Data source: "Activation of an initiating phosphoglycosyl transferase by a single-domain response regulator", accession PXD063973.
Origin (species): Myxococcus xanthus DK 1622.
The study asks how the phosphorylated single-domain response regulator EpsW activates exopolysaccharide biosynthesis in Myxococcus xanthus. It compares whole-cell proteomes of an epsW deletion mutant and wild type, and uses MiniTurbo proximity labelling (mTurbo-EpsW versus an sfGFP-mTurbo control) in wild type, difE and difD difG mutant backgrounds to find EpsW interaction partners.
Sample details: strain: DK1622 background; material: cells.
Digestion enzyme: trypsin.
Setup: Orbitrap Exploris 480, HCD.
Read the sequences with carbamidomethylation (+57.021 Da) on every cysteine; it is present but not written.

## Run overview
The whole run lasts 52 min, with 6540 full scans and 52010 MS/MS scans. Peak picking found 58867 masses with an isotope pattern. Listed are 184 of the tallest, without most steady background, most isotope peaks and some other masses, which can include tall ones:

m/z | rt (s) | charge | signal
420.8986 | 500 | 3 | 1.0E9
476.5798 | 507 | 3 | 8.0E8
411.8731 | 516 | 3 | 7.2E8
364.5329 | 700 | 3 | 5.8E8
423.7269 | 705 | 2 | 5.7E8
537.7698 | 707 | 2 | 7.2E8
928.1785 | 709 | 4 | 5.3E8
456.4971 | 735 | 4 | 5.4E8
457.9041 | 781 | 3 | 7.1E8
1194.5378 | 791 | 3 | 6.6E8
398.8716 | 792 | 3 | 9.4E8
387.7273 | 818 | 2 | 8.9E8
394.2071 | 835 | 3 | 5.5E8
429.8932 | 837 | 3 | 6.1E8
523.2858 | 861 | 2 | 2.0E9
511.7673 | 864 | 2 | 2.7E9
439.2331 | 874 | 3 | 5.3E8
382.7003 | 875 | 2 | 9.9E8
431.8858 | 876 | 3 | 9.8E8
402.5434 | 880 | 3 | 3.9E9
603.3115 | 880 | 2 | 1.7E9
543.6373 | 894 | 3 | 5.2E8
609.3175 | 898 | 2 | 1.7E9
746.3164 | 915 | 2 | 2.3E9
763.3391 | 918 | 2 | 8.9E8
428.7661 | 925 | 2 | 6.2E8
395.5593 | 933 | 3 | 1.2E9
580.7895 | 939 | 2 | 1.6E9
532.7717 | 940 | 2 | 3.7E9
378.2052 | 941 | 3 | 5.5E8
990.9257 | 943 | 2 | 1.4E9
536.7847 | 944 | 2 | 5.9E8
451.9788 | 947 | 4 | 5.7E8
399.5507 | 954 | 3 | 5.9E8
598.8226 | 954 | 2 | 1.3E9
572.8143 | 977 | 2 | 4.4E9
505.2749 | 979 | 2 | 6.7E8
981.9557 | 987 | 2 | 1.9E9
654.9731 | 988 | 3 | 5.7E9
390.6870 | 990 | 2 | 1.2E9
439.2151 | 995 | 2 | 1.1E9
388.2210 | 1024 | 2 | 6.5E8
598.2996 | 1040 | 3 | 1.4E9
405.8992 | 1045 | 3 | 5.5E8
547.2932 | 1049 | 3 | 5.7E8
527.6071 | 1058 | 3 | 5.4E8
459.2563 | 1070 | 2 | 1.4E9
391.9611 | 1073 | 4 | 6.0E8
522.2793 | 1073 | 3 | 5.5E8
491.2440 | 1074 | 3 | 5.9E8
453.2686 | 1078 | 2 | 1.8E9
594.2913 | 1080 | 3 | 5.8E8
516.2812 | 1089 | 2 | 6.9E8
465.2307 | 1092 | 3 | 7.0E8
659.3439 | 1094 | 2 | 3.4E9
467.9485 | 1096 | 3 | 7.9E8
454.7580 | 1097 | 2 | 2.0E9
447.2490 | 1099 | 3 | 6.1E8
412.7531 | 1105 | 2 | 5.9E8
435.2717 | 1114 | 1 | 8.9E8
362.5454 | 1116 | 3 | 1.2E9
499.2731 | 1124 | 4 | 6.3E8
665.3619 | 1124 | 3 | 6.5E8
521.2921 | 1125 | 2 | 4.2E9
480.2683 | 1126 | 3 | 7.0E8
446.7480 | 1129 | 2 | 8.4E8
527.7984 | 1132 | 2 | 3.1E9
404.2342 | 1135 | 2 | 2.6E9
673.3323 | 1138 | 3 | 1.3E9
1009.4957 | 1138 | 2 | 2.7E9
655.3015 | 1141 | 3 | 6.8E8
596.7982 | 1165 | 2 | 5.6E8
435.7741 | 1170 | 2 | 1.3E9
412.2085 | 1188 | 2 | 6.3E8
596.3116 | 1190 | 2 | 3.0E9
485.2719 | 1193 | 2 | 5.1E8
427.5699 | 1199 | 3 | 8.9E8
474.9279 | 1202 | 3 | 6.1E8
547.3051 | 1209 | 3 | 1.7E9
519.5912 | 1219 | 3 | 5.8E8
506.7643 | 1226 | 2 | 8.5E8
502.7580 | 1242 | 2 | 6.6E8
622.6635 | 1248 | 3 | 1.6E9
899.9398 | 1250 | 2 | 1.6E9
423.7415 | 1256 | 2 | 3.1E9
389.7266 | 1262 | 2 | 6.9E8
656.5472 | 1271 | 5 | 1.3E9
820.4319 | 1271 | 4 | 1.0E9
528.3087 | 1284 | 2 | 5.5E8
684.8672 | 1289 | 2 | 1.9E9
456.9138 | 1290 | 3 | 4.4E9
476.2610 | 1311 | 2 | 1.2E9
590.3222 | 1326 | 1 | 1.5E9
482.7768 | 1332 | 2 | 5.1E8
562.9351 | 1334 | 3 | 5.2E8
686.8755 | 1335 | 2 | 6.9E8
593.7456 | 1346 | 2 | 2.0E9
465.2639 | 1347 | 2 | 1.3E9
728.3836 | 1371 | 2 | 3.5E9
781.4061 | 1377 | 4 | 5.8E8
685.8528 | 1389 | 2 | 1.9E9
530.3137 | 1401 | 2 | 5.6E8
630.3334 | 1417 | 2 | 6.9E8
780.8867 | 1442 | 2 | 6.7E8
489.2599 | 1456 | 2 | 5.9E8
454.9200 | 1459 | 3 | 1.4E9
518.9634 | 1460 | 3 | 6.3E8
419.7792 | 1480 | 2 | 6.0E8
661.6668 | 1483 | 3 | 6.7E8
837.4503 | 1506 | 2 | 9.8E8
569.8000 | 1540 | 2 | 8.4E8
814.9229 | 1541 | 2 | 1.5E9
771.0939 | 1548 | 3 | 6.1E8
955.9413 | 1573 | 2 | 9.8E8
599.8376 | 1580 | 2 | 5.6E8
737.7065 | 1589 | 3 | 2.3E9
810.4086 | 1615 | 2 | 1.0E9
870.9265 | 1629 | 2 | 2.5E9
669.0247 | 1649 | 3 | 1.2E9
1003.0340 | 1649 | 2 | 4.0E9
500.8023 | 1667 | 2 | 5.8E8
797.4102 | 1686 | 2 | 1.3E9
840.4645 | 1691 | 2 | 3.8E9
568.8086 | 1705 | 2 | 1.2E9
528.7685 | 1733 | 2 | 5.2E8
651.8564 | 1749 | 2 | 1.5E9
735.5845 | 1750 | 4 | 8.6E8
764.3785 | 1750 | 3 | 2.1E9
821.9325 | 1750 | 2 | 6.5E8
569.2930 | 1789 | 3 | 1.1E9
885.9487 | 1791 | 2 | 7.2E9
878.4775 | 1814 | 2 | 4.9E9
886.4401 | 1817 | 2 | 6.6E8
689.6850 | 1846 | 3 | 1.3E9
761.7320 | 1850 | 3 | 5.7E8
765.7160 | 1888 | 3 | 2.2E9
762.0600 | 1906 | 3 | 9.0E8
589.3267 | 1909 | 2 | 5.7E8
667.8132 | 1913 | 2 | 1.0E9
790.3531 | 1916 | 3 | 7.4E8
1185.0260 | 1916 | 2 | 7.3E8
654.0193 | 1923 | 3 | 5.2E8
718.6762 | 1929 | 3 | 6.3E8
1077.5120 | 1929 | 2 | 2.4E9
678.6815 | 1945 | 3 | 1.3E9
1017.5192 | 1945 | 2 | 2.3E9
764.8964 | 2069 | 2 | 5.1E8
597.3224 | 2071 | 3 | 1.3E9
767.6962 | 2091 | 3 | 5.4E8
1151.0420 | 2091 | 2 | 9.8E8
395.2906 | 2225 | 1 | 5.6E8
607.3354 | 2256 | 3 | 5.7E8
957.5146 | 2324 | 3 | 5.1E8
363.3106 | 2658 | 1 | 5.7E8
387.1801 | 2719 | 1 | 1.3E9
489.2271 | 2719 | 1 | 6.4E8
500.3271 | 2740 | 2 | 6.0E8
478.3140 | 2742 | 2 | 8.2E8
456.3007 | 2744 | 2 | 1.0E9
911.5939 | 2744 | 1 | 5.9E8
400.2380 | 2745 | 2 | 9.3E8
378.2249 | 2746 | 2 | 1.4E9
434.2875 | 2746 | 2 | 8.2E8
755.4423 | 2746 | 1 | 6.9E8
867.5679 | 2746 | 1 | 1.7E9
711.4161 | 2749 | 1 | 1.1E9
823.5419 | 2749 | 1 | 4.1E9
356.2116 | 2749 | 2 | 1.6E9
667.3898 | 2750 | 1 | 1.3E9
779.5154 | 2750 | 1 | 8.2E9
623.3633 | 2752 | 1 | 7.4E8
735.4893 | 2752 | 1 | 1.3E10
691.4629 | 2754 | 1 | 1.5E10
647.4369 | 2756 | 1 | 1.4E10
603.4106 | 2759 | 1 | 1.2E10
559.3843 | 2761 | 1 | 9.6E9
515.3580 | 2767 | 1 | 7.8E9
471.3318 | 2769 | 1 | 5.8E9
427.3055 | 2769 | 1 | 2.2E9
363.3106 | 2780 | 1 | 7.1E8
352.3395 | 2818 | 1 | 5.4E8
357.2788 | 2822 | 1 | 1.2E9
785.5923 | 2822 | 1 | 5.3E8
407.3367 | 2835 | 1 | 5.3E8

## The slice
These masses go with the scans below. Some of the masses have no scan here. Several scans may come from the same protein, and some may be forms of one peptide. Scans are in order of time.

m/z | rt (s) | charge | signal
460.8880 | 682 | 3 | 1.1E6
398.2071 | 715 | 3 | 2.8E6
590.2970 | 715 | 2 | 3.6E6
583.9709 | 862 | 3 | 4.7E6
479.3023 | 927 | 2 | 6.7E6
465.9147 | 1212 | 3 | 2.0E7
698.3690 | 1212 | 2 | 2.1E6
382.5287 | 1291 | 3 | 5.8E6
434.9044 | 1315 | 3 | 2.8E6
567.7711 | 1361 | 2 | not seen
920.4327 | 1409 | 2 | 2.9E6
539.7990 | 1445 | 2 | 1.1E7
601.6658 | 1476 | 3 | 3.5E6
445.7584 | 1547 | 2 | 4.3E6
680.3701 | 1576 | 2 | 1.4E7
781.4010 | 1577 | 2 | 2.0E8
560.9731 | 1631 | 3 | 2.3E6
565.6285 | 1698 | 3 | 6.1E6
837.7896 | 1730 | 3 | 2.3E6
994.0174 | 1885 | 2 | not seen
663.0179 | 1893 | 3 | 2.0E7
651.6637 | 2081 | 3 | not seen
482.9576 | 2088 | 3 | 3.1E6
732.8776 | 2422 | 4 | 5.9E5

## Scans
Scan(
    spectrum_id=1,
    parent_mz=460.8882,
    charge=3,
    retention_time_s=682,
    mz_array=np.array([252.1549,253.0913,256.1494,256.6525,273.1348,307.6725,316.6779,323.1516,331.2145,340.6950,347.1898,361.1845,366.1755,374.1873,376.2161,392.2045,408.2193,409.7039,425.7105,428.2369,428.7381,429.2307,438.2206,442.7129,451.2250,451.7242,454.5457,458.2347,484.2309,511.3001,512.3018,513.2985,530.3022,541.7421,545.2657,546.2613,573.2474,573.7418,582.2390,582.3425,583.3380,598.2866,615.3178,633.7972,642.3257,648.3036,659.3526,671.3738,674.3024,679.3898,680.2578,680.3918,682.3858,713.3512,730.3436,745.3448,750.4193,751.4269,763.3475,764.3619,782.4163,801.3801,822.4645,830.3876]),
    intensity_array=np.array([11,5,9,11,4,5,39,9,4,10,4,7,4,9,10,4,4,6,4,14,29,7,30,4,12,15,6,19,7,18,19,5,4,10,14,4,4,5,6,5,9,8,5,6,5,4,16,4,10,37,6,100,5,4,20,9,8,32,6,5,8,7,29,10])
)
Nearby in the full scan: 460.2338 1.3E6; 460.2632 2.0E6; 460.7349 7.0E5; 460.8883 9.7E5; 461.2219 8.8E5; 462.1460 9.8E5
Fragment assignments: 361.1845 -> y3 +DAR; 458.2347 -> y4 +P; 545.2657 -> y5 +S; 273.1348 -> y5^2+; 674.3024 -> y6 +E; 830.3876 -> y8 +GV; 484.2309 -> y9^2+ +H; 541.7421 -> y10^2+ +D; 598.2866 -> y11^2+ +I; 633.7972 -> y12^2+ +A
Peptide matches: {"NAIDHGVESPDAR": "probable, 90%"}

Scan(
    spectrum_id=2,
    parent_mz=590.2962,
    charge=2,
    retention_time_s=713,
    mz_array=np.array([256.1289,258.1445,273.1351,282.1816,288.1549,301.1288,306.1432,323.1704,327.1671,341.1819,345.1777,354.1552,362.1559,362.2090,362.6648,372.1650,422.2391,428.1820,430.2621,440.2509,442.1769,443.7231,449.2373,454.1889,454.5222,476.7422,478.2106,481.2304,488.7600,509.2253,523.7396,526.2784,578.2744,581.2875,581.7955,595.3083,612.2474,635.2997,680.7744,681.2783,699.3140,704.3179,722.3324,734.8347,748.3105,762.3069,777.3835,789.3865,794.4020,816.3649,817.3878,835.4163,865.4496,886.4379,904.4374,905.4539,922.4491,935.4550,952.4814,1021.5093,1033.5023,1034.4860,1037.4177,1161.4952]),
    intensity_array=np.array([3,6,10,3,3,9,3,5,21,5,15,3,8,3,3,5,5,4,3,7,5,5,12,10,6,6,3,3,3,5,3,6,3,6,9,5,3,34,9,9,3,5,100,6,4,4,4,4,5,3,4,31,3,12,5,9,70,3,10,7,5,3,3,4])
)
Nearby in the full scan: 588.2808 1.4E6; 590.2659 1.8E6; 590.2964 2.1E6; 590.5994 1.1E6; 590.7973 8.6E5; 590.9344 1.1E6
Fragment assignments: 362.2090 -> y4; 449.2373 -> y5 +S; 578.2744 -> y6 +E; 635.2997 -> y7 +G; 722.3324 -> y8 +S; 835.4163 -> y9 +I; 922.4491 -> y10 +S; 1021.5093 -> y11 +V; 258.1445 -> b3 +ASV; 345.1777 -> b4 +S; 288.1549 -> y3-17; 704.3179 -> y8-18; 904.4374 -> y10-18; 327.1671 -> b4-18; 440.2509 -> b5-18; 581.2875 -> precursor-18^2+
Peptide matches: {"ASVSISGESGTGK": "confident, 99%"}

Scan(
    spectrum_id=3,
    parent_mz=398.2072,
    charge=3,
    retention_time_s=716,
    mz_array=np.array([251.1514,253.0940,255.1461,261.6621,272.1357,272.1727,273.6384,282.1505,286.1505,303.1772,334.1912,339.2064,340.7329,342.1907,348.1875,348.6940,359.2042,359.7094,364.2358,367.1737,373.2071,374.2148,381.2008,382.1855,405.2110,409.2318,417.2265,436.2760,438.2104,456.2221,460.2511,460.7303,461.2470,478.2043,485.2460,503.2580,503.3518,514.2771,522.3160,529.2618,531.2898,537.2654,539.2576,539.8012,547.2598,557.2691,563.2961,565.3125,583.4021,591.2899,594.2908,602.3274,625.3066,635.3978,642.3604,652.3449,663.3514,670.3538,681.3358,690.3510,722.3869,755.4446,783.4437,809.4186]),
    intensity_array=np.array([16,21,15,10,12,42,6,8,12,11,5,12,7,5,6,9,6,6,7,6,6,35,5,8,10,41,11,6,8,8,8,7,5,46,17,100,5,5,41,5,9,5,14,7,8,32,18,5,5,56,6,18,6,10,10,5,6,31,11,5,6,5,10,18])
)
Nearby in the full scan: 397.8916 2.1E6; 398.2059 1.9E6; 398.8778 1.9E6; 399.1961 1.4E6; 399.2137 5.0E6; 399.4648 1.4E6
Fragment assignments: 303.1772 -> y2 +QR; 374.2148 -> y3 +A; 503.2580 -> y4 +E; 602.3274 -> y5 +V; 253.0940 -> b2 +DH; 478.2043 -> b4 +PQ; 591.2899 -> b5 +L; 690.3510 -> b6 +V; 286.1505 -> y2-17; 485.2460 -> y4-18; 563.2961 -> a5
Peptide matches: {"DHPQLVEAQR": "confident, 99%"}

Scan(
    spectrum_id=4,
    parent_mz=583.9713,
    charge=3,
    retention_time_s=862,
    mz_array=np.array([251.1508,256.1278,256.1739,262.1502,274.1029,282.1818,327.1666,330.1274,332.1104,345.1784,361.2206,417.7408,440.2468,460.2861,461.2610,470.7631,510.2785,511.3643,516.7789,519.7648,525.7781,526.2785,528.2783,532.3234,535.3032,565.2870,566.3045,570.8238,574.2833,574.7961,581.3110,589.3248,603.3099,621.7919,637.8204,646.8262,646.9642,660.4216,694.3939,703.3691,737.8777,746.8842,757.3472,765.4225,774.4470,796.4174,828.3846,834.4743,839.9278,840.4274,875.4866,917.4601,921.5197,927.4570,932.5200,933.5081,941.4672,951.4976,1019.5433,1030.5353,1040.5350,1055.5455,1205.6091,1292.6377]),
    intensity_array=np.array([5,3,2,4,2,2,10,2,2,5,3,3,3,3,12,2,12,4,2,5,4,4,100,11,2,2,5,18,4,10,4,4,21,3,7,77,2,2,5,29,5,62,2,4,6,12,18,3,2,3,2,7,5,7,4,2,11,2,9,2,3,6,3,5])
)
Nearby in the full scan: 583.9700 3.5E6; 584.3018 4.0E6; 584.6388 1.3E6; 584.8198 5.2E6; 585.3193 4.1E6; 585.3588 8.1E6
Against scan 2, the neutral mass is about 570.31 Da heavier. The peaks in common include that scan's b4. Moved by the same mass: scan 2's y4 to 932.5200 (y9 here), y5 to 1019.5433 (y10 here), y7 to 1205.6091 (y12 here), y8 to 1292.6377 (y13 here).
Fragment assignments: 262.1502 -> y2 +SR; 361.2206 -> y3 +V; 460.2861 -> y4 +V; 589.3248 -> y5 +E; 774.4470 -> y7 +GK; 875.4866 -> y8 +T; 932.5200 -> y9 +G; 1019.5433 -> y10 +S; 510.2785 -> y10^2+; 574.7961 -> y11^2+ +E; 1205.6091 -> y12 +G; 603.3099 -> y12^2+; 1292.6377 -> y13 +S; 646.8262 -> y13^2+; 703.3691 -> y14^2+ +I; 746.8842 -> y15^2+ +S; 796.4174 -> y16^2+ +V; 839.9278 -> y17^2+ +S; 345.1784 -> b4; 637.8204 -> y13-18^2+; 737.8777 -> y15-18^2+; 327.1666 -> b4-18; 440.2468 -> b5-18; 274.1029 -> internal SGE; 840.4274 -> y17^2+ isotope
Peptide matches: {"ASVSISGESGTGKEVVSR": "confident, 99%"}

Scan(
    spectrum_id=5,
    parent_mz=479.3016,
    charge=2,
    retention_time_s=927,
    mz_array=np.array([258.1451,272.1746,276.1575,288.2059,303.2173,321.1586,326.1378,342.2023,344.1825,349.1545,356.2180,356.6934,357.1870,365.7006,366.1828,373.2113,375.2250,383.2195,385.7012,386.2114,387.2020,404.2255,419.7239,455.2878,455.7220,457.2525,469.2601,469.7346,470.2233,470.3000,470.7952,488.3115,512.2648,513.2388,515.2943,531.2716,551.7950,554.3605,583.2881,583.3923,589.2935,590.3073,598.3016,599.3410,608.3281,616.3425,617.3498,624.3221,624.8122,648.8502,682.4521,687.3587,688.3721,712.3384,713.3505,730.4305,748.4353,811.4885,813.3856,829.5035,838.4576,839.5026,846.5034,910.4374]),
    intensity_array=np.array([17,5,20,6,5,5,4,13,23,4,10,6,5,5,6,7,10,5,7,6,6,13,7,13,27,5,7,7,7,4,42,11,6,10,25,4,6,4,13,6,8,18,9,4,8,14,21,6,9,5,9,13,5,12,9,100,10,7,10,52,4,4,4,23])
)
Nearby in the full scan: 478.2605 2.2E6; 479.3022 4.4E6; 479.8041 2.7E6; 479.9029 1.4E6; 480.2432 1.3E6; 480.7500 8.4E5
Fragment assignments: 276.1575 -> y2 +EK; 375.2250 -> y3 +V; 488.3115 -> y4 +L; 617.3498 -> y5 +E; 730.4305 -> y6 +I; 829.5035 -> y7 +V; 470.3000 -> b4; 583.3923 -> b5 +L; 682.4521 -> b6 +V; 811.4885 -> b7 +E; 258.1451 -> y2-18; 599.3410 -> y5-18; 470.7952 -> precursor-17^2+; 342.2023 -> internal VIE; 356.2180 -> internal IEL; 455.2878 -> internal VIEL
Peptide matches: {"KVIELVEK": "confident, 99%"}
Probably mixed in: AIEVDPTEAEAHR (3+, m/z 479.90): 383.2195 -> y3; 712.3384 -> y6; 813.3856 -> y7; 910.4374 -> y8

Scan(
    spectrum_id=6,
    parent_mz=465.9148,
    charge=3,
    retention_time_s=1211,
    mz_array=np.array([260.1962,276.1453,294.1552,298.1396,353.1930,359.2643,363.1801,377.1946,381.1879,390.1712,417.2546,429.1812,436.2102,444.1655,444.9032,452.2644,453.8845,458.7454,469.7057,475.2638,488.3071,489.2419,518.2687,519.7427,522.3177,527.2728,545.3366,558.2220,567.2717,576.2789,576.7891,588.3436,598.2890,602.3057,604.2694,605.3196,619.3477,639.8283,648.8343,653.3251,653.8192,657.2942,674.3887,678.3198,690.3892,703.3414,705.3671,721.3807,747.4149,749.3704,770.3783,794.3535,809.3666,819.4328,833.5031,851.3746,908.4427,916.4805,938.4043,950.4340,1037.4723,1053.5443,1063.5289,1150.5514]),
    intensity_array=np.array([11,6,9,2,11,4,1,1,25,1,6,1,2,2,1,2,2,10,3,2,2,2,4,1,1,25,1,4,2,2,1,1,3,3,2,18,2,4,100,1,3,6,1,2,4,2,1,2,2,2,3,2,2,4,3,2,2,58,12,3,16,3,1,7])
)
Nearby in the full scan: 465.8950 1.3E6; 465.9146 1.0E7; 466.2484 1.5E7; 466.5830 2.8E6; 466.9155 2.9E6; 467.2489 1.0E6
Fragment assignments: 260.1962 -> y2 +LK; 359.2643 -> y3 +V; 488.3071 -> y4 +E; 619.3477 -> y5 +M; 690.3892 -> y6 +A; 819.4328 -> y7 +E; 916.4805 -> y8 +P; 458.7454 -> y8^2+; 1053.5443 -> y9 +H; 527.2728 -> y9^2+; 605.3196 -> y11^2+ +GV; 648.8343 -> y12^2+ +S; 1037.4723 -> b10; 518.2687 -> y9-18^2+; 639.8283 -> y12-18^2+; 294.1552 -> internal GVH; 298.1396 -> internal PEA; 381.1879 -> internal SGVH; 429.1812 -> internal PEAM; 558.2220 -> internal PEAME; 657.2942 -> internal PEAMEV
Peptide matches: {"VSGVHPEAMEVLK": "confident, 99%"}

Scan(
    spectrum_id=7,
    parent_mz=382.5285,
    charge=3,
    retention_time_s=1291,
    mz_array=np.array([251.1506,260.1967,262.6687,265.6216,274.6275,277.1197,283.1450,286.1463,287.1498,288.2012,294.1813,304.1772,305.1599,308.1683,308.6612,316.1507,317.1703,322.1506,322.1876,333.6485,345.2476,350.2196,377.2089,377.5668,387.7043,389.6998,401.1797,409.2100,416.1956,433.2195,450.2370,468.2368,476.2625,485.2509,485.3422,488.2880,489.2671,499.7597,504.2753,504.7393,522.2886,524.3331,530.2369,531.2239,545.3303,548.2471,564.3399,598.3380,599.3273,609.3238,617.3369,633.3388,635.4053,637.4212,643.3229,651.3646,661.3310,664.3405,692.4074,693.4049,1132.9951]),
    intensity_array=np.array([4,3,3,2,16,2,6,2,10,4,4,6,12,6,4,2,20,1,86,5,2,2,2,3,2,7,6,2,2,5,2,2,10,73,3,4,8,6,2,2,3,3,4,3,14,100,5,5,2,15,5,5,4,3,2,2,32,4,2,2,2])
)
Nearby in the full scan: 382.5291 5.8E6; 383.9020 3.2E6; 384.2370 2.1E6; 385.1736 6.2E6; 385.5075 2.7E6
Fragment assignments: 322.1876 -> y2 +FR; 485.2509 -> y3 +Y; 598.3380 -> y4 +L; 499.7597 -> y7^2+ +RED; 304.1772 -> b2 +FR; 433.2195 -> b3 +E; 548.2471 -> b4 +D; 274.6275 -> b4^2+; 661.3310 -> b5 +L; 305.1599 -> y2-17; 287.1498 -> b2-17; 416.1956 -> b3-17; 530.2369 -> b4-18; 531.2239 -> b4-17; 265.6216 -> b4-18^2+; 643.3229 -> b5-18; 633.3388 -> a5; 401.1797 -> internal RED
Peptide matches: {"FREDLYFR": "confident, 99%"}

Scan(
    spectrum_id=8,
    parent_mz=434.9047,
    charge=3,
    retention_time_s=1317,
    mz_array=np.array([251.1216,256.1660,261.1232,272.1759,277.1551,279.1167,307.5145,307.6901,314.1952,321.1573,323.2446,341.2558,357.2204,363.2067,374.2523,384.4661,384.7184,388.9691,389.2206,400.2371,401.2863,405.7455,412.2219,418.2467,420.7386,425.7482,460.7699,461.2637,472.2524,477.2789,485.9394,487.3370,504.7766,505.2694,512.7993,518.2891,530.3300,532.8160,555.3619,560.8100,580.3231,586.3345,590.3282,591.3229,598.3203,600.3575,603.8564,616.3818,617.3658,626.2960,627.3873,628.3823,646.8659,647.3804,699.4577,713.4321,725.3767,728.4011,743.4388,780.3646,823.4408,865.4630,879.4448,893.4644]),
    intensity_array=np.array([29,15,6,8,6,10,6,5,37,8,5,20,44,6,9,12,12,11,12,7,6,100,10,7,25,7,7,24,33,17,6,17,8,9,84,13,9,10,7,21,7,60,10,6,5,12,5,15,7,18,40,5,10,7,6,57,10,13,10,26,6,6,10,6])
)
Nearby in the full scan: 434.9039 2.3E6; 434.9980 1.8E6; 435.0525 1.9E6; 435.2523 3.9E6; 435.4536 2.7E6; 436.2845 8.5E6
Fragment assignments: 307.6901 -> y5^2+; 420.7386 -> y7^2+ +PE; 477.2789 -> y8^2+ +L; 512.7993 -> y9^2+ +A; 586.3345 -> y10^2+ +F; 279.1167 -> b2 +MF; 363.2067 -> y6-18^2+; 823.4408 -> y7-17; 412.2219 -> y7-17^2+; 251.1216 -> a2
Peptide matches: {"MFALPERPVSR": "probable, 90%"}

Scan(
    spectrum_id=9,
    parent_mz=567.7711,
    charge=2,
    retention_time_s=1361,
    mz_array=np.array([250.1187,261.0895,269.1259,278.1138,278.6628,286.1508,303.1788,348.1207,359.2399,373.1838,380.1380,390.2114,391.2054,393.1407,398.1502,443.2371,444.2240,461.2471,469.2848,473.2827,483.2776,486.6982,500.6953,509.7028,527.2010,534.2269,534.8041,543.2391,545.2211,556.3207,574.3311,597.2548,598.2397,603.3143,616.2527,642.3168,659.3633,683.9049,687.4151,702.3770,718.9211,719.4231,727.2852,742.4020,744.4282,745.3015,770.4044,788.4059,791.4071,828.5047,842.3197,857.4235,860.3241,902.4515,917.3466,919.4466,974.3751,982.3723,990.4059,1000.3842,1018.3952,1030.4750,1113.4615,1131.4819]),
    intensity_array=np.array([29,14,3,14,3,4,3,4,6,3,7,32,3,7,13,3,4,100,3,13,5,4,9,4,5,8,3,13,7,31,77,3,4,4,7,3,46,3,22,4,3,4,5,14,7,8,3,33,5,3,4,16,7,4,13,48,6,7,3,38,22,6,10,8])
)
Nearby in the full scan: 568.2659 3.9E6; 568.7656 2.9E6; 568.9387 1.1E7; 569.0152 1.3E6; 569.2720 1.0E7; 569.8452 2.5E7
Fragment assignments: 556.3207 -> y5; 278.6628 -> y5^2+; 742.4020 -> y6 +W; 857.4235 -> y7 +D; 278.1138 -> b2 +NY; 393.1407 -> b3 +D; 261.0895 -> b2-17; 250.1187 -> a2
Peptide matches: {"NYDWPGNIR": "probable, 90%"}

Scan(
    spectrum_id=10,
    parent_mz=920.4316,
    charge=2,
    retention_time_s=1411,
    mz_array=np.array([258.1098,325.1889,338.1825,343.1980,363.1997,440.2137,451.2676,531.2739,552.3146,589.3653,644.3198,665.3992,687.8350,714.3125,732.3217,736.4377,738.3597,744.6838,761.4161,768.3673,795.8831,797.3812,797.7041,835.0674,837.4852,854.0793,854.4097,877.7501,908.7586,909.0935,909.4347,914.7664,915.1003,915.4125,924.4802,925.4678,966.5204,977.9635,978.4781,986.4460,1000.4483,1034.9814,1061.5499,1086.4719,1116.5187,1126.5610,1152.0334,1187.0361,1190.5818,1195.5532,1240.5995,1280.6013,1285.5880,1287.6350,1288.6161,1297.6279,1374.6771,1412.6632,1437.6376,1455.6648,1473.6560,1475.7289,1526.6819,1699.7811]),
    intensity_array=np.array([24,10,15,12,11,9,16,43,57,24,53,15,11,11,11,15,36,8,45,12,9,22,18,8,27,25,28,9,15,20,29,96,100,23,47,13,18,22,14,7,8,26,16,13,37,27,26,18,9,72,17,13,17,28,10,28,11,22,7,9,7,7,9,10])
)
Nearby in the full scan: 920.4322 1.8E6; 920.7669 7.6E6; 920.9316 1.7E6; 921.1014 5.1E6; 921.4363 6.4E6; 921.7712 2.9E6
Fragment assignments: 338.1825 -> y2 +YR; 451.2676 -> y3 +L; 552.3146 -> y4 +T; 665.3992 -> y5 +I; 736.4377 -> y6 +A; 837.4852 -> y7 +T; 966.5204 -> y8 +E; 1126.5610 -> y9 +C; 1240.5995 -> y10 +N; 1297.6279 -> y11 +G; 1412.6632 -> y12 +D; 1526.6819 -> y13 +N; 714.3125 -> b7; 1280.6013 -> y11-17
Peptide matches: {"ALENDGNCETAITLYR": "confident, 99%"}
Probably mixed in: EAGLSAYNHNLDTSPEHYGDIISTR (3+, m/z 920.77): 258.1098 -> b3; 363.1997 -> y3; 589.3653 -> y5; 761.4161 -> y7; 924.4802 -> y8; 1190.5818 -> y10; 1285.5880 -> b12; 1287.6350 -> y11; 1374.6771 -> y12; 1473.6560 -> b14

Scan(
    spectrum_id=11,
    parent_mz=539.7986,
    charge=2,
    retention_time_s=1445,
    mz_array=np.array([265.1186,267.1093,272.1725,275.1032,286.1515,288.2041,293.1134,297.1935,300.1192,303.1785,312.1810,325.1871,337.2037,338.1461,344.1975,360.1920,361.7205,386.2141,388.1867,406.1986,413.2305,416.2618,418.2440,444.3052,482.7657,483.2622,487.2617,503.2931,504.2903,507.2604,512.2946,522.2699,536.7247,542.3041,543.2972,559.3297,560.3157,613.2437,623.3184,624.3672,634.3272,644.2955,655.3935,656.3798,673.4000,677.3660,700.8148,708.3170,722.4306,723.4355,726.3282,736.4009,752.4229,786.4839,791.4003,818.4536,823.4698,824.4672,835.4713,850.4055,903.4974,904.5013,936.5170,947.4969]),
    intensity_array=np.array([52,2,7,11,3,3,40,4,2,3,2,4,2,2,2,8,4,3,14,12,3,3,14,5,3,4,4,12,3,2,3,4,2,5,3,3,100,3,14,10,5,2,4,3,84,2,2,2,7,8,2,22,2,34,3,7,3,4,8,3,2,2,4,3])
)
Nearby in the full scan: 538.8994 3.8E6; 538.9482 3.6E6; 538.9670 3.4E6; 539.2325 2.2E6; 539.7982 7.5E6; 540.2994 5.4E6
Fragment assignments: 303.1785 -> y2 +QR; 416.2618 -> y3 +L; 503.2931 -> y4 +S; 560.3157 -> y5 +G; 673.4000 -> y6 +L; 337.2037 -> y6^2+; 786.4839 -> y7 +I; 293.1134 -> b2 +EY; 406.1986 -> b3 +I; 286.1515 -> y2-17; 542.3041 -> y5-18; 655.3935 -> y6-18; 656.3798 -> y6-17; 275.1032 -> b2-18; 388.1867 -> b3-18; 265.1186 -> a2
Peptide matches: {"EYILGSLQR": "confident, 99%"}

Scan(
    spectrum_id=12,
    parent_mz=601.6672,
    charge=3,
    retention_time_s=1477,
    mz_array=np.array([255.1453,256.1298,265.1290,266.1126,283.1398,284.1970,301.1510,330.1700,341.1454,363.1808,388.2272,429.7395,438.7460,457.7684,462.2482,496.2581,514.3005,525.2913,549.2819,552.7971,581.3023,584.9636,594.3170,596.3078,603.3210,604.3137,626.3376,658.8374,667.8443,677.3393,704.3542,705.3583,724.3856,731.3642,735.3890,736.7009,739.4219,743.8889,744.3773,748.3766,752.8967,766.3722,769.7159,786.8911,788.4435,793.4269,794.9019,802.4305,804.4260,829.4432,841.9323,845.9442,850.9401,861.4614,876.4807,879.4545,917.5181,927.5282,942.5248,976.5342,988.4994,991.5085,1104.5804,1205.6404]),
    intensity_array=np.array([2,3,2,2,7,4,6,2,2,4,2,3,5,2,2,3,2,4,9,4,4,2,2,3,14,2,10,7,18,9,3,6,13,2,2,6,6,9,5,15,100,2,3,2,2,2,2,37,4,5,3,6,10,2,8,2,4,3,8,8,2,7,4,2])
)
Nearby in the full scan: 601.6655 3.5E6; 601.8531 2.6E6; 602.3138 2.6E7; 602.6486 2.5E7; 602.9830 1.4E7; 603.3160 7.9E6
Fragment assignments: 363.1808 -> y3 +GMR; 462.2482 -> y4 +V; 549.2819 -> y5 +S; 677.3393 -> y6 +Q; 748.3766 -> y7 +A; 861.4614 -> y8 +I; 829.4432 -> b8; 942.5248 -> b9 +L; 330.1700 -> y6-18^2+
Peptide matches: {"LKQLGSSDLIAQSVGMR": "probable, 90%"}
Probably mixed in: NSVGLETLDHLTHNVR (3+, m/z 602.31): 301.1510 -> b3; 388.2272 -> y3; 525.2913 -> y4; 626.3376 -> y5; 739.4219 -> y6; 876.4807 -> y7; 991.5085 -> y8; 1205.6404 -> y10

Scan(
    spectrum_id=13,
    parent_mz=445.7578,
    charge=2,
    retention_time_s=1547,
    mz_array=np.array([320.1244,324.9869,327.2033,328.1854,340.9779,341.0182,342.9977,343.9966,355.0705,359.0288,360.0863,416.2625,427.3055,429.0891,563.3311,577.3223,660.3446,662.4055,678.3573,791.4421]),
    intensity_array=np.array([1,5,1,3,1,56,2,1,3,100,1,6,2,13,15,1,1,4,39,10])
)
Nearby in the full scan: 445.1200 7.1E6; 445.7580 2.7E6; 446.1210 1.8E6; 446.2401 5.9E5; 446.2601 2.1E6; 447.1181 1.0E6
Fragment assignments: 416.2625 -> y4; 563.3311 -> y5 +F; 678.3573 -> y6 +D; 791.4421 -> y7 +L; 328.1854 -> b3 +VLD; 660.3446 -> y6-18; 320.1244 -> internal DFG
Peptide matches: {"VLDFGIAR": "confident, 99%"}

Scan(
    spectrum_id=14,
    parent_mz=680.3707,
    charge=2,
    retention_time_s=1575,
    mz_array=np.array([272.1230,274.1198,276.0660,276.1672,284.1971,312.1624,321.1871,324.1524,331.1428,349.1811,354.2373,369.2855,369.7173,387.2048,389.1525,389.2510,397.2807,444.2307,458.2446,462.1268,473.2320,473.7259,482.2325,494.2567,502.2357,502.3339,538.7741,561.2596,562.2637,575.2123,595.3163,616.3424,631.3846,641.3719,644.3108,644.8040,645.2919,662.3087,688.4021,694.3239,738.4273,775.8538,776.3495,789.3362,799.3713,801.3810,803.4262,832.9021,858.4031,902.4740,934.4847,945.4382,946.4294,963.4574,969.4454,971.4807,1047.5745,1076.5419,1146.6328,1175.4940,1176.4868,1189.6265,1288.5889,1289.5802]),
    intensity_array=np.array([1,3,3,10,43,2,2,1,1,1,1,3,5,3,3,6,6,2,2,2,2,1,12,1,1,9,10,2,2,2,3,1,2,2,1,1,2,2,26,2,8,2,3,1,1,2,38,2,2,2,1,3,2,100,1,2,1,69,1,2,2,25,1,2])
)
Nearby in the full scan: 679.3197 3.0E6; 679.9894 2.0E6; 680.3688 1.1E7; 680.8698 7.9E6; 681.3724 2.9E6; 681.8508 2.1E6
Fragment assignments: 276.1672 -> y2 +TR; 389.2510 -> y3 +I; 502.3339 -> y4 +L; 688.4021 -> y6 +GE; 803.4262 -> y7 +D; 963.4574 -> y8 +C; 482.2325 -> y8^2+; 1076.5419 -> y9 +L; 538.7741 -> y9^2+; 1189.6265 -> y10 +I; 595.3163 -> y10^2+; 284.1971 -> b3 +AVI; 397.2807 -> b4 +L; 858.4031 -> b8; 971.4807 -> b9 +L; 945.4382 -> y8-18; 946.4294 -> y8-17; 473.2320 -> y8-18^2+; 369.2855 -> a4; 274.1198 -> internal LC; 276.0660 -> internal CD; 387.2048 -> internal ILC; 389.1525 -> internal LCD; 462.1268 -> internal CDGE; 502.2357 -> internal ILCD
Peptide matches: {"AVILCDGELITR": "confident, 99%"}
Probably mixed in: VGDTLYVIDEMHTPDSSR (3+, m/z 678.99): 272.1230 -> b3; 349.1811 -> y3; 561.2596 -> y5; 662.3087 -> y6; 799.3713 -> y7

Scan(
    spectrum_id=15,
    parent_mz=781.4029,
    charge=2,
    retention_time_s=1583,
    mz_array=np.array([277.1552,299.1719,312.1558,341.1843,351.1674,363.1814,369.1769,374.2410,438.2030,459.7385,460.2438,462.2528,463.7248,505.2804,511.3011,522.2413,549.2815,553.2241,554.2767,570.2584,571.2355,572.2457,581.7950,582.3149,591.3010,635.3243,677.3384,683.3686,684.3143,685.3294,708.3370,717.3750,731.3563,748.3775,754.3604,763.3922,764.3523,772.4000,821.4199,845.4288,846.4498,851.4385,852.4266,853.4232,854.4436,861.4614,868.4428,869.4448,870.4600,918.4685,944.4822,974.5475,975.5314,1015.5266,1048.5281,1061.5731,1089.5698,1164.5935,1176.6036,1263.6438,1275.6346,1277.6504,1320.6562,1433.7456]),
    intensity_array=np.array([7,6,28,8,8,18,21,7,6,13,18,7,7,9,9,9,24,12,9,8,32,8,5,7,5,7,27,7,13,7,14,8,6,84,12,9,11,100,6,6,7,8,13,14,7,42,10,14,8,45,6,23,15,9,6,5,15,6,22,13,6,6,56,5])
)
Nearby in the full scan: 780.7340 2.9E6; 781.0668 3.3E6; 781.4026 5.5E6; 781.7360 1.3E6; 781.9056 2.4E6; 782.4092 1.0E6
Relative to scan 12, this peptide measures about 241.19 Da lighter. The peaks in common include scan 12's y3, y4, y5, y6, y7 and y8.
Fragment assignments: 363.1814 -> y3 +GMR; 462.2528 -> y4 +V; 549.2815 -> y5 +S; 677.3384 -> y6 +Q; 748.3775 -> y7 +A; 861.4614 -> y8 +I; 974.5475 -> y9 +L; 1089.5698 -> y10 +D; 1176.6036 -> y11 +S; 1263.6438 -> y12 +S; 1320.6562 -> y13 +G; 1433.7456 -> y14 +L; 717.3750 -> y14^2+; 299.1719 -> b3 +QLG; 731.3563 -> y7-17; 369.1769 -> b4-17; 570.2584 -> b6-18; 571.2355 -> b6-17; 684.3143 -> b7-17; 868.4428 -> b9-17; 772.4000 -> precursor-18^2+
Peptide matches: {"QLGSSDLIAQSVGMR": "confident, 99%"}

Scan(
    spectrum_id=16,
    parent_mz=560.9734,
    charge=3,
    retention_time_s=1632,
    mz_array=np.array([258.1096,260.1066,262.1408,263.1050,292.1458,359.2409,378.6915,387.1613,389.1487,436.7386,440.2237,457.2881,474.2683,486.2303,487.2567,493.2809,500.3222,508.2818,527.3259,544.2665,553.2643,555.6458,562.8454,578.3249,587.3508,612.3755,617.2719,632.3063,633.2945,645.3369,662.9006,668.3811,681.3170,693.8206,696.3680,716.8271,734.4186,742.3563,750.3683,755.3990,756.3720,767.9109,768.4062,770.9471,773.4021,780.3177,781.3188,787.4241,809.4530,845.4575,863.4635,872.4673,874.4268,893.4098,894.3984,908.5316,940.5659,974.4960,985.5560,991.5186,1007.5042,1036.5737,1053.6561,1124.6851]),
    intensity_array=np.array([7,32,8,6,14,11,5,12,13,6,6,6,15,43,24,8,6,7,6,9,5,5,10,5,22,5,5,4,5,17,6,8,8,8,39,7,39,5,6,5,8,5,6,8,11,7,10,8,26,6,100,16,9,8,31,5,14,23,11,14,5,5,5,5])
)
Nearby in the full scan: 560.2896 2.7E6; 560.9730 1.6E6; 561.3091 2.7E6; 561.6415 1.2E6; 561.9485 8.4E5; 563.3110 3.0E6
Fragment assignments: 262.1408 -> y2 +DK; 508.2818 -> y4 +FV; 645.3369 -> y5 +H; 773.4021 -> y6 +Q; 872.4673 -> y7 +V; 436.7386 -> y7^2+; 985.5560 -> y8 +L; 493.2809 -> y8^2+; 387.1613 -> b3 +RDD; 486.2303 -> b4 +V; 292.1458 -> b5^2+ +P; 696.3680 -> b6 +I; 809.4530 -> b7 +L; 908.5316 -> b8 +V; 1036.5737 -> b9 +Q; 767.9109 -> b13^2+; 756.3720 -> y6-17; 378.6915 -> y6-17^2+; 578.3249 -> b10-18^2+; 768.4062 -> b13^2+ isotope
Peptide matches: {"RDDVPILVQHFVDK": "confident, 99%"}
Probably mixed in: MQEFIDALR (2+, m/z 561.78): 260.1066 -> b2; 359.2409 -> y3; 389.1487 -> b3; 474.2683 -> y4; 587.3508 -> y5; 734.4186 -> y6; 863.4635 -> y7; 991.5186 -> y8

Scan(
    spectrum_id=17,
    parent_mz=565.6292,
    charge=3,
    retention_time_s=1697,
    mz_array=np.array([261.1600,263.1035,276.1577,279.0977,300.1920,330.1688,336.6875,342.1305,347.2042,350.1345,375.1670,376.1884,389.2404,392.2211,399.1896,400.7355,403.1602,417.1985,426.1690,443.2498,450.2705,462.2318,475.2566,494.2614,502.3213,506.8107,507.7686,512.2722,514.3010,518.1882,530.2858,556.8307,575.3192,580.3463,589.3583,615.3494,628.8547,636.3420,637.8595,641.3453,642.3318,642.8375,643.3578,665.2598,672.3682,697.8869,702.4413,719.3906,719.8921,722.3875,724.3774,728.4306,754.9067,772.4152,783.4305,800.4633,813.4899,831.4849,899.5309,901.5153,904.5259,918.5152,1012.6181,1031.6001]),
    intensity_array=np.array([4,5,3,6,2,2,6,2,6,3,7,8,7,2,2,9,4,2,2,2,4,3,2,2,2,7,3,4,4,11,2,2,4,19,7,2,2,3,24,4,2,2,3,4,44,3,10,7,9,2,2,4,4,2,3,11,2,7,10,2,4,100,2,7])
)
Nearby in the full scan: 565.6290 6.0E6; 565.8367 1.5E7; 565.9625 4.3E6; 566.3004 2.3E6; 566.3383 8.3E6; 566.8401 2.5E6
Fragment assignments: 347.2042 -> y3 +TAR; 462.2318 -> y4 +D; 575.3192 -> y5 +L; 672.3682 -> y6 +P; 336.6875 -> y6^2+; 800.4633 -> y7 +K; 400.7355 -> y7^2+; 899.5309 -> y8 +V; 450.2705 -> y8^2+; 1012.6181 -> y9 +I; 506.8107 -> y9^2+; 580.3463 -> y10^2+ +F; 637.8595 -> y11^2+ +D; 719.3906 -> y12^2+ +Y; 754.9067 -> y13^2+ +A; 392.2211 -> y7-17^2+; 628.8547 -> y11-18^2+; 403.1602 -> b4-18; 518.1882 -> b5-18; 665.2598 -> b6-18; 261.1600 -> internal FI; 263.1035 -> internal DF; 279.0977 -> internal YD; 330.1688 -> internal LDT; 350.1345 -> internal AYD; 376.1884 -> internal DFI; 426.1690 -> internal YDF; 475.2566 -> internal DFIV; 719.8921 -> y12^2+ isotope
Peptide matches: {"EGAYDFIVKPLDTAR": "confident, 99%"}
Probably mixed in: VISELSILEK (2+, m/z 565.83): 276.1577 -> y2; 300.1920 -> b3; 389.2404 -> y3; 502.3213 -> y4; 589.3583 -> y5; 702.4413 -> y6; 831.4849 -> y7; 918.5152 -> y8; 1031.6001 -> y9

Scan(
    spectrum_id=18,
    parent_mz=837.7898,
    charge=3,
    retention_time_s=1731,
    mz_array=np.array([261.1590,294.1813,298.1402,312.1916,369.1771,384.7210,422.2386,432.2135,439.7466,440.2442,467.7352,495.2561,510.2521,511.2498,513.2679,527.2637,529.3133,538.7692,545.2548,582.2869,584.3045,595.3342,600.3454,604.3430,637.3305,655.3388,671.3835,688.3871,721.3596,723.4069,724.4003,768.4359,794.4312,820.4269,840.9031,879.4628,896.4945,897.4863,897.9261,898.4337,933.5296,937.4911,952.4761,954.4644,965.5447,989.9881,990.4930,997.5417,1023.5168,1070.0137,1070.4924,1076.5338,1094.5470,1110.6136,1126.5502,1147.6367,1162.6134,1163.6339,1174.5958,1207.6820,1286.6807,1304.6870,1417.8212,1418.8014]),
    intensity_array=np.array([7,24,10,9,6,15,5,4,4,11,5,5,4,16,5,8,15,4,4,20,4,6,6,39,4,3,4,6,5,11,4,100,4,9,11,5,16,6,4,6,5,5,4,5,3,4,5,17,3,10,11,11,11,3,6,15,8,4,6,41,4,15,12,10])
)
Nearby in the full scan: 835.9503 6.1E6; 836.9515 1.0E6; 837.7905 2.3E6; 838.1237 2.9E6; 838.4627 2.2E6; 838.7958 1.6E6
Fragment assignments: 529.3133 -> y5; 600.3454 -> y6 +A; 671.3835 -> y7 +A; 768.4359 -> y8 +P; 384.7210 -> y8^2+; 896.4945 -> y9 +Q; 997.5417 -> y10 +T; 1110.6136 -> y11 +L; 1207.6820 -> y12 +P; 604.3430 -> y12^2+; 1417.8212 -> y14 +PI; 965.5447 -> y20^2+; 511.2498 -> b6; 582.2869 -> b7 +A; 879.4628 -> b10 +PVT; 1023.5168 -> b12 +GS; 1094.5470 -> b13 +A; 1304.6870 -> b15 +PI; 439.7466 -> y9-18^2+; 440.2442 -> y9-17^2+; 595.3342 -> y12-18^2+; 1076.5338 -> b13-18; 1286.6807 -> b15-18; 294.1813 -> internal PLT-18; 298.1402 -> internal PAE; 312.1916 -> internal PLT; 369.1771 -> internal APAE; 513.2679 -> internal PVTGSA
Peptide matches: {"AAPAEAAPVTGSAPIPLTQPAAPSGLR": "confident, 99%"}

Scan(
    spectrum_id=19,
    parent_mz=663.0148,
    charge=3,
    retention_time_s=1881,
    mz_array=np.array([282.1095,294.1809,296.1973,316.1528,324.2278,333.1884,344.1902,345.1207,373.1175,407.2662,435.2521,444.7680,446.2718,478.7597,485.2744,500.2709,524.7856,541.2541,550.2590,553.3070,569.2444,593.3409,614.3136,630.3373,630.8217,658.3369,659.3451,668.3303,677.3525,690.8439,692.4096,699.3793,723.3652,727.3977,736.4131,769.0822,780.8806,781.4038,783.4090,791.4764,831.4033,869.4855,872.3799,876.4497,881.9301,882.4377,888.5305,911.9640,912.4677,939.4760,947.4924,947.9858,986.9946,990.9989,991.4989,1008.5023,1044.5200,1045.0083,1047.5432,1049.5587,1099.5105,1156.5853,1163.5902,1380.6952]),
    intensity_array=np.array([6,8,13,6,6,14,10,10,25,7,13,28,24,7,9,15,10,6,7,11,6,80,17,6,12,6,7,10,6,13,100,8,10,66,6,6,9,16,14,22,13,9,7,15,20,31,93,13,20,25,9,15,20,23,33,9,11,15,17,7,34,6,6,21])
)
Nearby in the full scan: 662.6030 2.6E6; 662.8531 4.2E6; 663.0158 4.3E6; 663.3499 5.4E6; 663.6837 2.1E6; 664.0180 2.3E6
Fragment assignments: 333.1884 -> y3 +TGR; 446.2718 -> y4 +L; 593.3409 -> y5 +F; 692.4096 -> y6 +V; 791.4764 -> y7 +V; 888.5305 -> y8 +P; 444.7680 -> y8^2+; 524.7856 -> y9^2+ +C; 1163.5902 -> y10 +D; 630.8217 -> y11^2+ +P; 485.2744 -> b4; 614.3136 -> b5 +E; 727.3977 -> b6 +L; 939.4760 -> b8 +PD; 1099.5105 -> b9 +C; 550.2590 -> b9^2+; 541.2541 -> b9-18^2+; 296.1973 -> internal PVV; 373.1175 -> internal PDC; 500.2709 -> internal LKEE
Peptide matches: {"NLKEELPDCPVVFLTGR": "confident, 99%"}

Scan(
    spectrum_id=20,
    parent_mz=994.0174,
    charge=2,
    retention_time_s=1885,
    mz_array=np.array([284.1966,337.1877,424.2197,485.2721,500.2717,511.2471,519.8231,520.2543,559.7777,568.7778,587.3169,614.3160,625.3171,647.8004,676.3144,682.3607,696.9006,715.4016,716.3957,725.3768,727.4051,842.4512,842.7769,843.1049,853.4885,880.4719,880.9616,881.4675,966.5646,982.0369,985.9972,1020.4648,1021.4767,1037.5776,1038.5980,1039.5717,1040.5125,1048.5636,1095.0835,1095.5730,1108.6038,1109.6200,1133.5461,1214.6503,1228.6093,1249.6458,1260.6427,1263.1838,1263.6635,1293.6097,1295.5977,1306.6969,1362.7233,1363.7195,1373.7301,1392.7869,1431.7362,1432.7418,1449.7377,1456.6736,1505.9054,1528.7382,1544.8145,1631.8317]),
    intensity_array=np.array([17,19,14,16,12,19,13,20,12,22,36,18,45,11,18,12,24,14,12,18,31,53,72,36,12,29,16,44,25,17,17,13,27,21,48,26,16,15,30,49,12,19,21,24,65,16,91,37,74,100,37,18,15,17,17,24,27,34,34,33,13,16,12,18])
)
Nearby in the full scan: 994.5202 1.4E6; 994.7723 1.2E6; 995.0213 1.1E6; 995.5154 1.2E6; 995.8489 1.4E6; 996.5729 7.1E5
The same neutral mass as scan 19, at another charge and at about the same time. The peaks in common include scan 19's b4, b5 and b6.
Fragment assignments: 1048.5636 -> y9; 1260.6427 -> y11 +PD; 1373.7301 -> y12 +L; 1631.8317 -> y14 +EE; 880.4719 -> y15^2+ +K; 485.2721 -> b4; 614.3160 -> b5 +E; 727.4051 -> b6 +L
Peptide matches: {"NLKEELPDCPVVFLTGR": "probable, 90%"}

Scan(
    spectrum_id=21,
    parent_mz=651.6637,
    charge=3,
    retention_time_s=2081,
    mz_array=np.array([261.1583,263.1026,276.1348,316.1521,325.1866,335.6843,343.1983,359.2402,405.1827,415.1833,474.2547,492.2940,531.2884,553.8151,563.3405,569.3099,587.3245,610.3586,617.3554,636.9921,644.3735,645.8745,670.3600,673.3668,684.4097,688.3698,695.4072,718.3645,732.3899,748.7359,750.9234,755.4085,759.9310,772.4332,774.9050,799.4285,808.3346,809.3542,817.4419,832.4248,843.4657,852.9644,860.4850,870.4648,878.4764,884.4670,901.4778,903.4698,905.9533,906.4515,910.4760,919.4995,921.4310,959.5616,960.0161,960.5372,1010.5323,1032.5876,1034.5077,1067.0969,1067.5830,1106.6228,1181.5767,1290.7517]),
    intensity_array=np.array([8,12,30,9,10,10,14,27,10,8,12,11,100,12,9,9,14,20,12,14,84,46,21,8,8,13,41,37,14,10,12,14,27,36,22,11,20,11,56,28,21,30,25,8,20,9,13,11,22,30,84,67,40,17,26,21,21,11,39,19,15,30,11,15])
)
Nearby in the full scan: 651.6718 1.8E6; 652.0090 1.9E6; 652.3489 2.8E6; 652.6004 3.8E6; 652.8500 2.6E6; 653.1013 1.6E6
Fragment assignments: 673.3668 -> y6; 843.4657 -> y8 +GL; 718.3645 -> y13^2+; 774.9050 -> y14^2+ +L; 832.4248 -> y15^2+ +D; 905.9533 -> y16^2+ +F; 405.1827 -> b4; 906.4515 -> y16^2+ isotope
Peptide matches: {"AAFDLSDFDKGLAELNAR": "probable, 90%"}
Probably mixed in: AKESYNDLIFQLGDLAR (3+, m/z 651.67): 359.2402 -> y3; 531.2884 -> y5; 644.3735 -> y6; 772.4332 -> y7; 919.4995 -> y8; 921.4310 -> b8; 1032.5876 -> y9

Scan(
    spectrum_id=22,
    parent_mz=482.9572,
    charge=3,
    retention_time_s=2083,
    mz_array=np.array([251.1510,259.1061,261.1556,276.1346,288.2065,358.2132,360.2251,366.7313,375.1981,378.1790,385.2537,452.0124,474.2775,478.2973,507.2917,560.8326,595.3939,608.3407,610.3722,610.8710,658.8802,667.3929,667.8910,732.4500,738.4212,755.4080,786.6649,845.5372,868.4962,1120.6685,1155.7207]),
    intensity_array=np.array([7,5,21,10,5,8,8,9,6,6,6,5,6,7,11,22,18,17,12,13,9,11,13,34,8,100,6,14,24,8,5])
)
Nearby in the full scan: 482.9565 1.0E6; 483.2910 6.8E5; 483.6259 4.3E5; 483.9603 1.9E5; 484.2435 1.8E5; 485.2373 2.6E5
Fragment assignments: 288.2065 -> y2 +LR; 385.2537 -> y3 +P; 595.3939 -> y5 +LP; 732.4500 -> y6 +H; 366.7313 -> y6^2+; 845.5372 -> y7 +I; 1120.6685 -> y9 +FQ; 560.8326 -> y9^2+; 610.3722 -> y10^2+ +V; 667.3929 -> y11^2+ +N; 474.2775 -> b4; 358.2132 -> y6-17^2+; 658.8802 -> y11-17^2+; 610.8710 -> y10^2+ isotope; 667.8910 -> y11^2+ isotope
Peptide matches: {"LNVFQIHLPPLR": "confident, 99%"}

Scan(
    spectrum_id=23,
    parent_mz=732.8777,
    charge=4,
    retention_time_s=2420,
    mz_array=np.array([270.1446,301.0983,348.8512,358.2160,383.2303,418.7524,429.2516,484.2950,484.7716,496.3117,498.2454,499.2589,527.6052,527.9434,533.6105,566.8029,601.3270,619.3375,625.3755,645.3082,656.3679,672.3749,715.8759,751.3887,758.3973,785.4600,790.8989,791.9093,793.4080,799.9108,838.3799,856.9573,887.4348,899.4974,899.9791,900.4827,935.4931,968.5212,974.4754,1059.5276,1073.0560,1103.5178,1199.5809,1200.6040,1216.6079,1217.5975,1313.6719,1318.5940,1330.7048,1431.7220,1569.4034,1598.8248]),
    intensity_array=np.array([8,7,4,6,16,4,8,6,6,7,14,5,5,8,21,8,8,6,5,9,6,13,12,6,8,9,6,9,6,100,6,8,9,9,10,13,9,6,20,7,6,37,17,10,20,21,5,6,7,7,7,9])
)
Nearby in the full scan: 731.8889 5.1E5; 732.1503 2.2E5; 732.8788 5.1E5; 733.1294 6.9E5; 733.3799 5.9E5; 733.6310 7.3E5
Fragment assignments: 498.2454 -> y4; 645.3082 -> y5 +F; 758.3973 -> y6 +L; 887.4348 -> y7 +E; 974.4754 -> y8 +S; 1103.5178 -> y9 +E; 1216.6079 -> y10 +I; 715.8759 -> y12^2+ +TL; 751.3887 -> y13^2+ +A; 1598.8248 -> y14 +P; 799.9108 -> y14^2+; 533.6105 -> y14^3+; 899.9791 -> y16^2+ +SI; 935.4931 -> y17^2+ +A; 601.3270 -> b5; 672.3749 -> b6 +A; 785.4600 -> b7 +I; 899.4974 -> b8 +N; 1059.5276 -> b9 +C; 1217.5975 -> b11 +AS; 1330.7048 -> b12 +I; 856.9573 -> b16^2+; 790.8989 -> y14-18^2+; 1199.5809 -> b11-18; 1313.6719 -> b12-17; 791.9093 -> b15-17^2+; 270.1446 -> internal PAT; 358.2160 -> internal PFI; 383.2303 -> internal IPAT; 429.2516 -> internal PFIA; 496.3117 -> internal PATLI; 900.4827 -> y16^2+ isotope
Peptide matches: {"DKPFIAINCASIPATLIESELFGHER": "confident, 99%"}

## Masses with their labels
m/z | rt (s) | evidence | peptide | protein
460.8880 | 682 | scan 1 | NAIDHGVESPDAR | cheA
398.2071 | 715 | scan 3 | DHPQLVEAQR | pkn1
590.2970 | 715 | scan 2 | ASVSISGESGTGK | nla6
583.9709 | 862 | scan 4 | ASVSISGESGTGKEVVSR | nla6
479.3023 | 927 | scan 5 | KVIELVEK | nla6
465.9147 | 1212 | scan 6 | VSGVHPEAMEVLK | nla6
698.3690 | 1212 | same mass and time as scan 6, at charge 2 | VSGVHPEAMEVLK | nla6
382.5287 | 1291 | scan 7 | FREDLYFR | nla6
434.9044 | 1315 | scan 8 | MFALPERPVSR | cheA
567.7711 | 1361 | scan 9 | NYDWPGNIR | nla6
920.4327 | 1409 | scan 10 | ALENDGNCETAITLYR | pkn1
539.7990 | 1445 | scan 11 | EYILGSLQR | nla6
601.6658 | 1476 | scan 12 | LKQLGSSDLIAQSVGMR | nla6
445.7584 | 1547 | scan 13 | VLDFGIAR | pkn1
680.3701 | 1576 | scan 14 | AVILCDGELITR | nla6
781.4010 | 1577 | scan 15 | QLGSSDLIAQSVGMR | nla6
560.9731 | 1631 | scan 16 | RDDVPILVQHFVDK | nla6
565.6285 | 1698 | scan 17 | EGAYDFIVKPLDTAR | nla6
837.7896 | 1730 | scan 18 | AAPAEAAPVTGSAPIPLTQPAAPSGLR | pkn1
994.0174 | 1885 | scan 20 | NLKEELPDCPVVFLTGR | nla6
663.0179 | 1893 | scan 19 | NLKEELPDCPVVFLTGR | nla6
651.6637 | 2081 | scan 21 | AAFDLSDFDKGLAELNAR | cheA
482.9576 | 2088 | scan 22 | LNVFQIHLPPLR | nla6
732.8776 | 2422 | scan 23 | DKPFIAINCASIPATLIESELFGHER | nla6

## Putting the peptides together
- Scans 1, 8 and 21: 3 peptides of histidine kinase (cheA, Q1D353). These scans cover residues 178-195, 590-602 and 779-789 of its 862 residues.
- Scans 2, 4, 5, 6, 7, 9, 11, 12, 14, 15, 16, 17, 19, 20, 22 and 23: 15 peptides of Sigma-54 dependent DNA-binding reponse regulator Nla6 (nla6, Q1D552). These scans cover residues 68-84, 96-110, 135-159, 165-182, 192-217, 296-315, 318-331, 340-361, 370-381 and 412-420 of its 484 residues.
- Scans 3, 10, 13 and 18: 4 peptides of non-specific serine/threonine protein kinase (pkn1, Q1D3L4). These scans cover residues 153-160, 319-345, 508-523 and 528-537 of its 552 residues.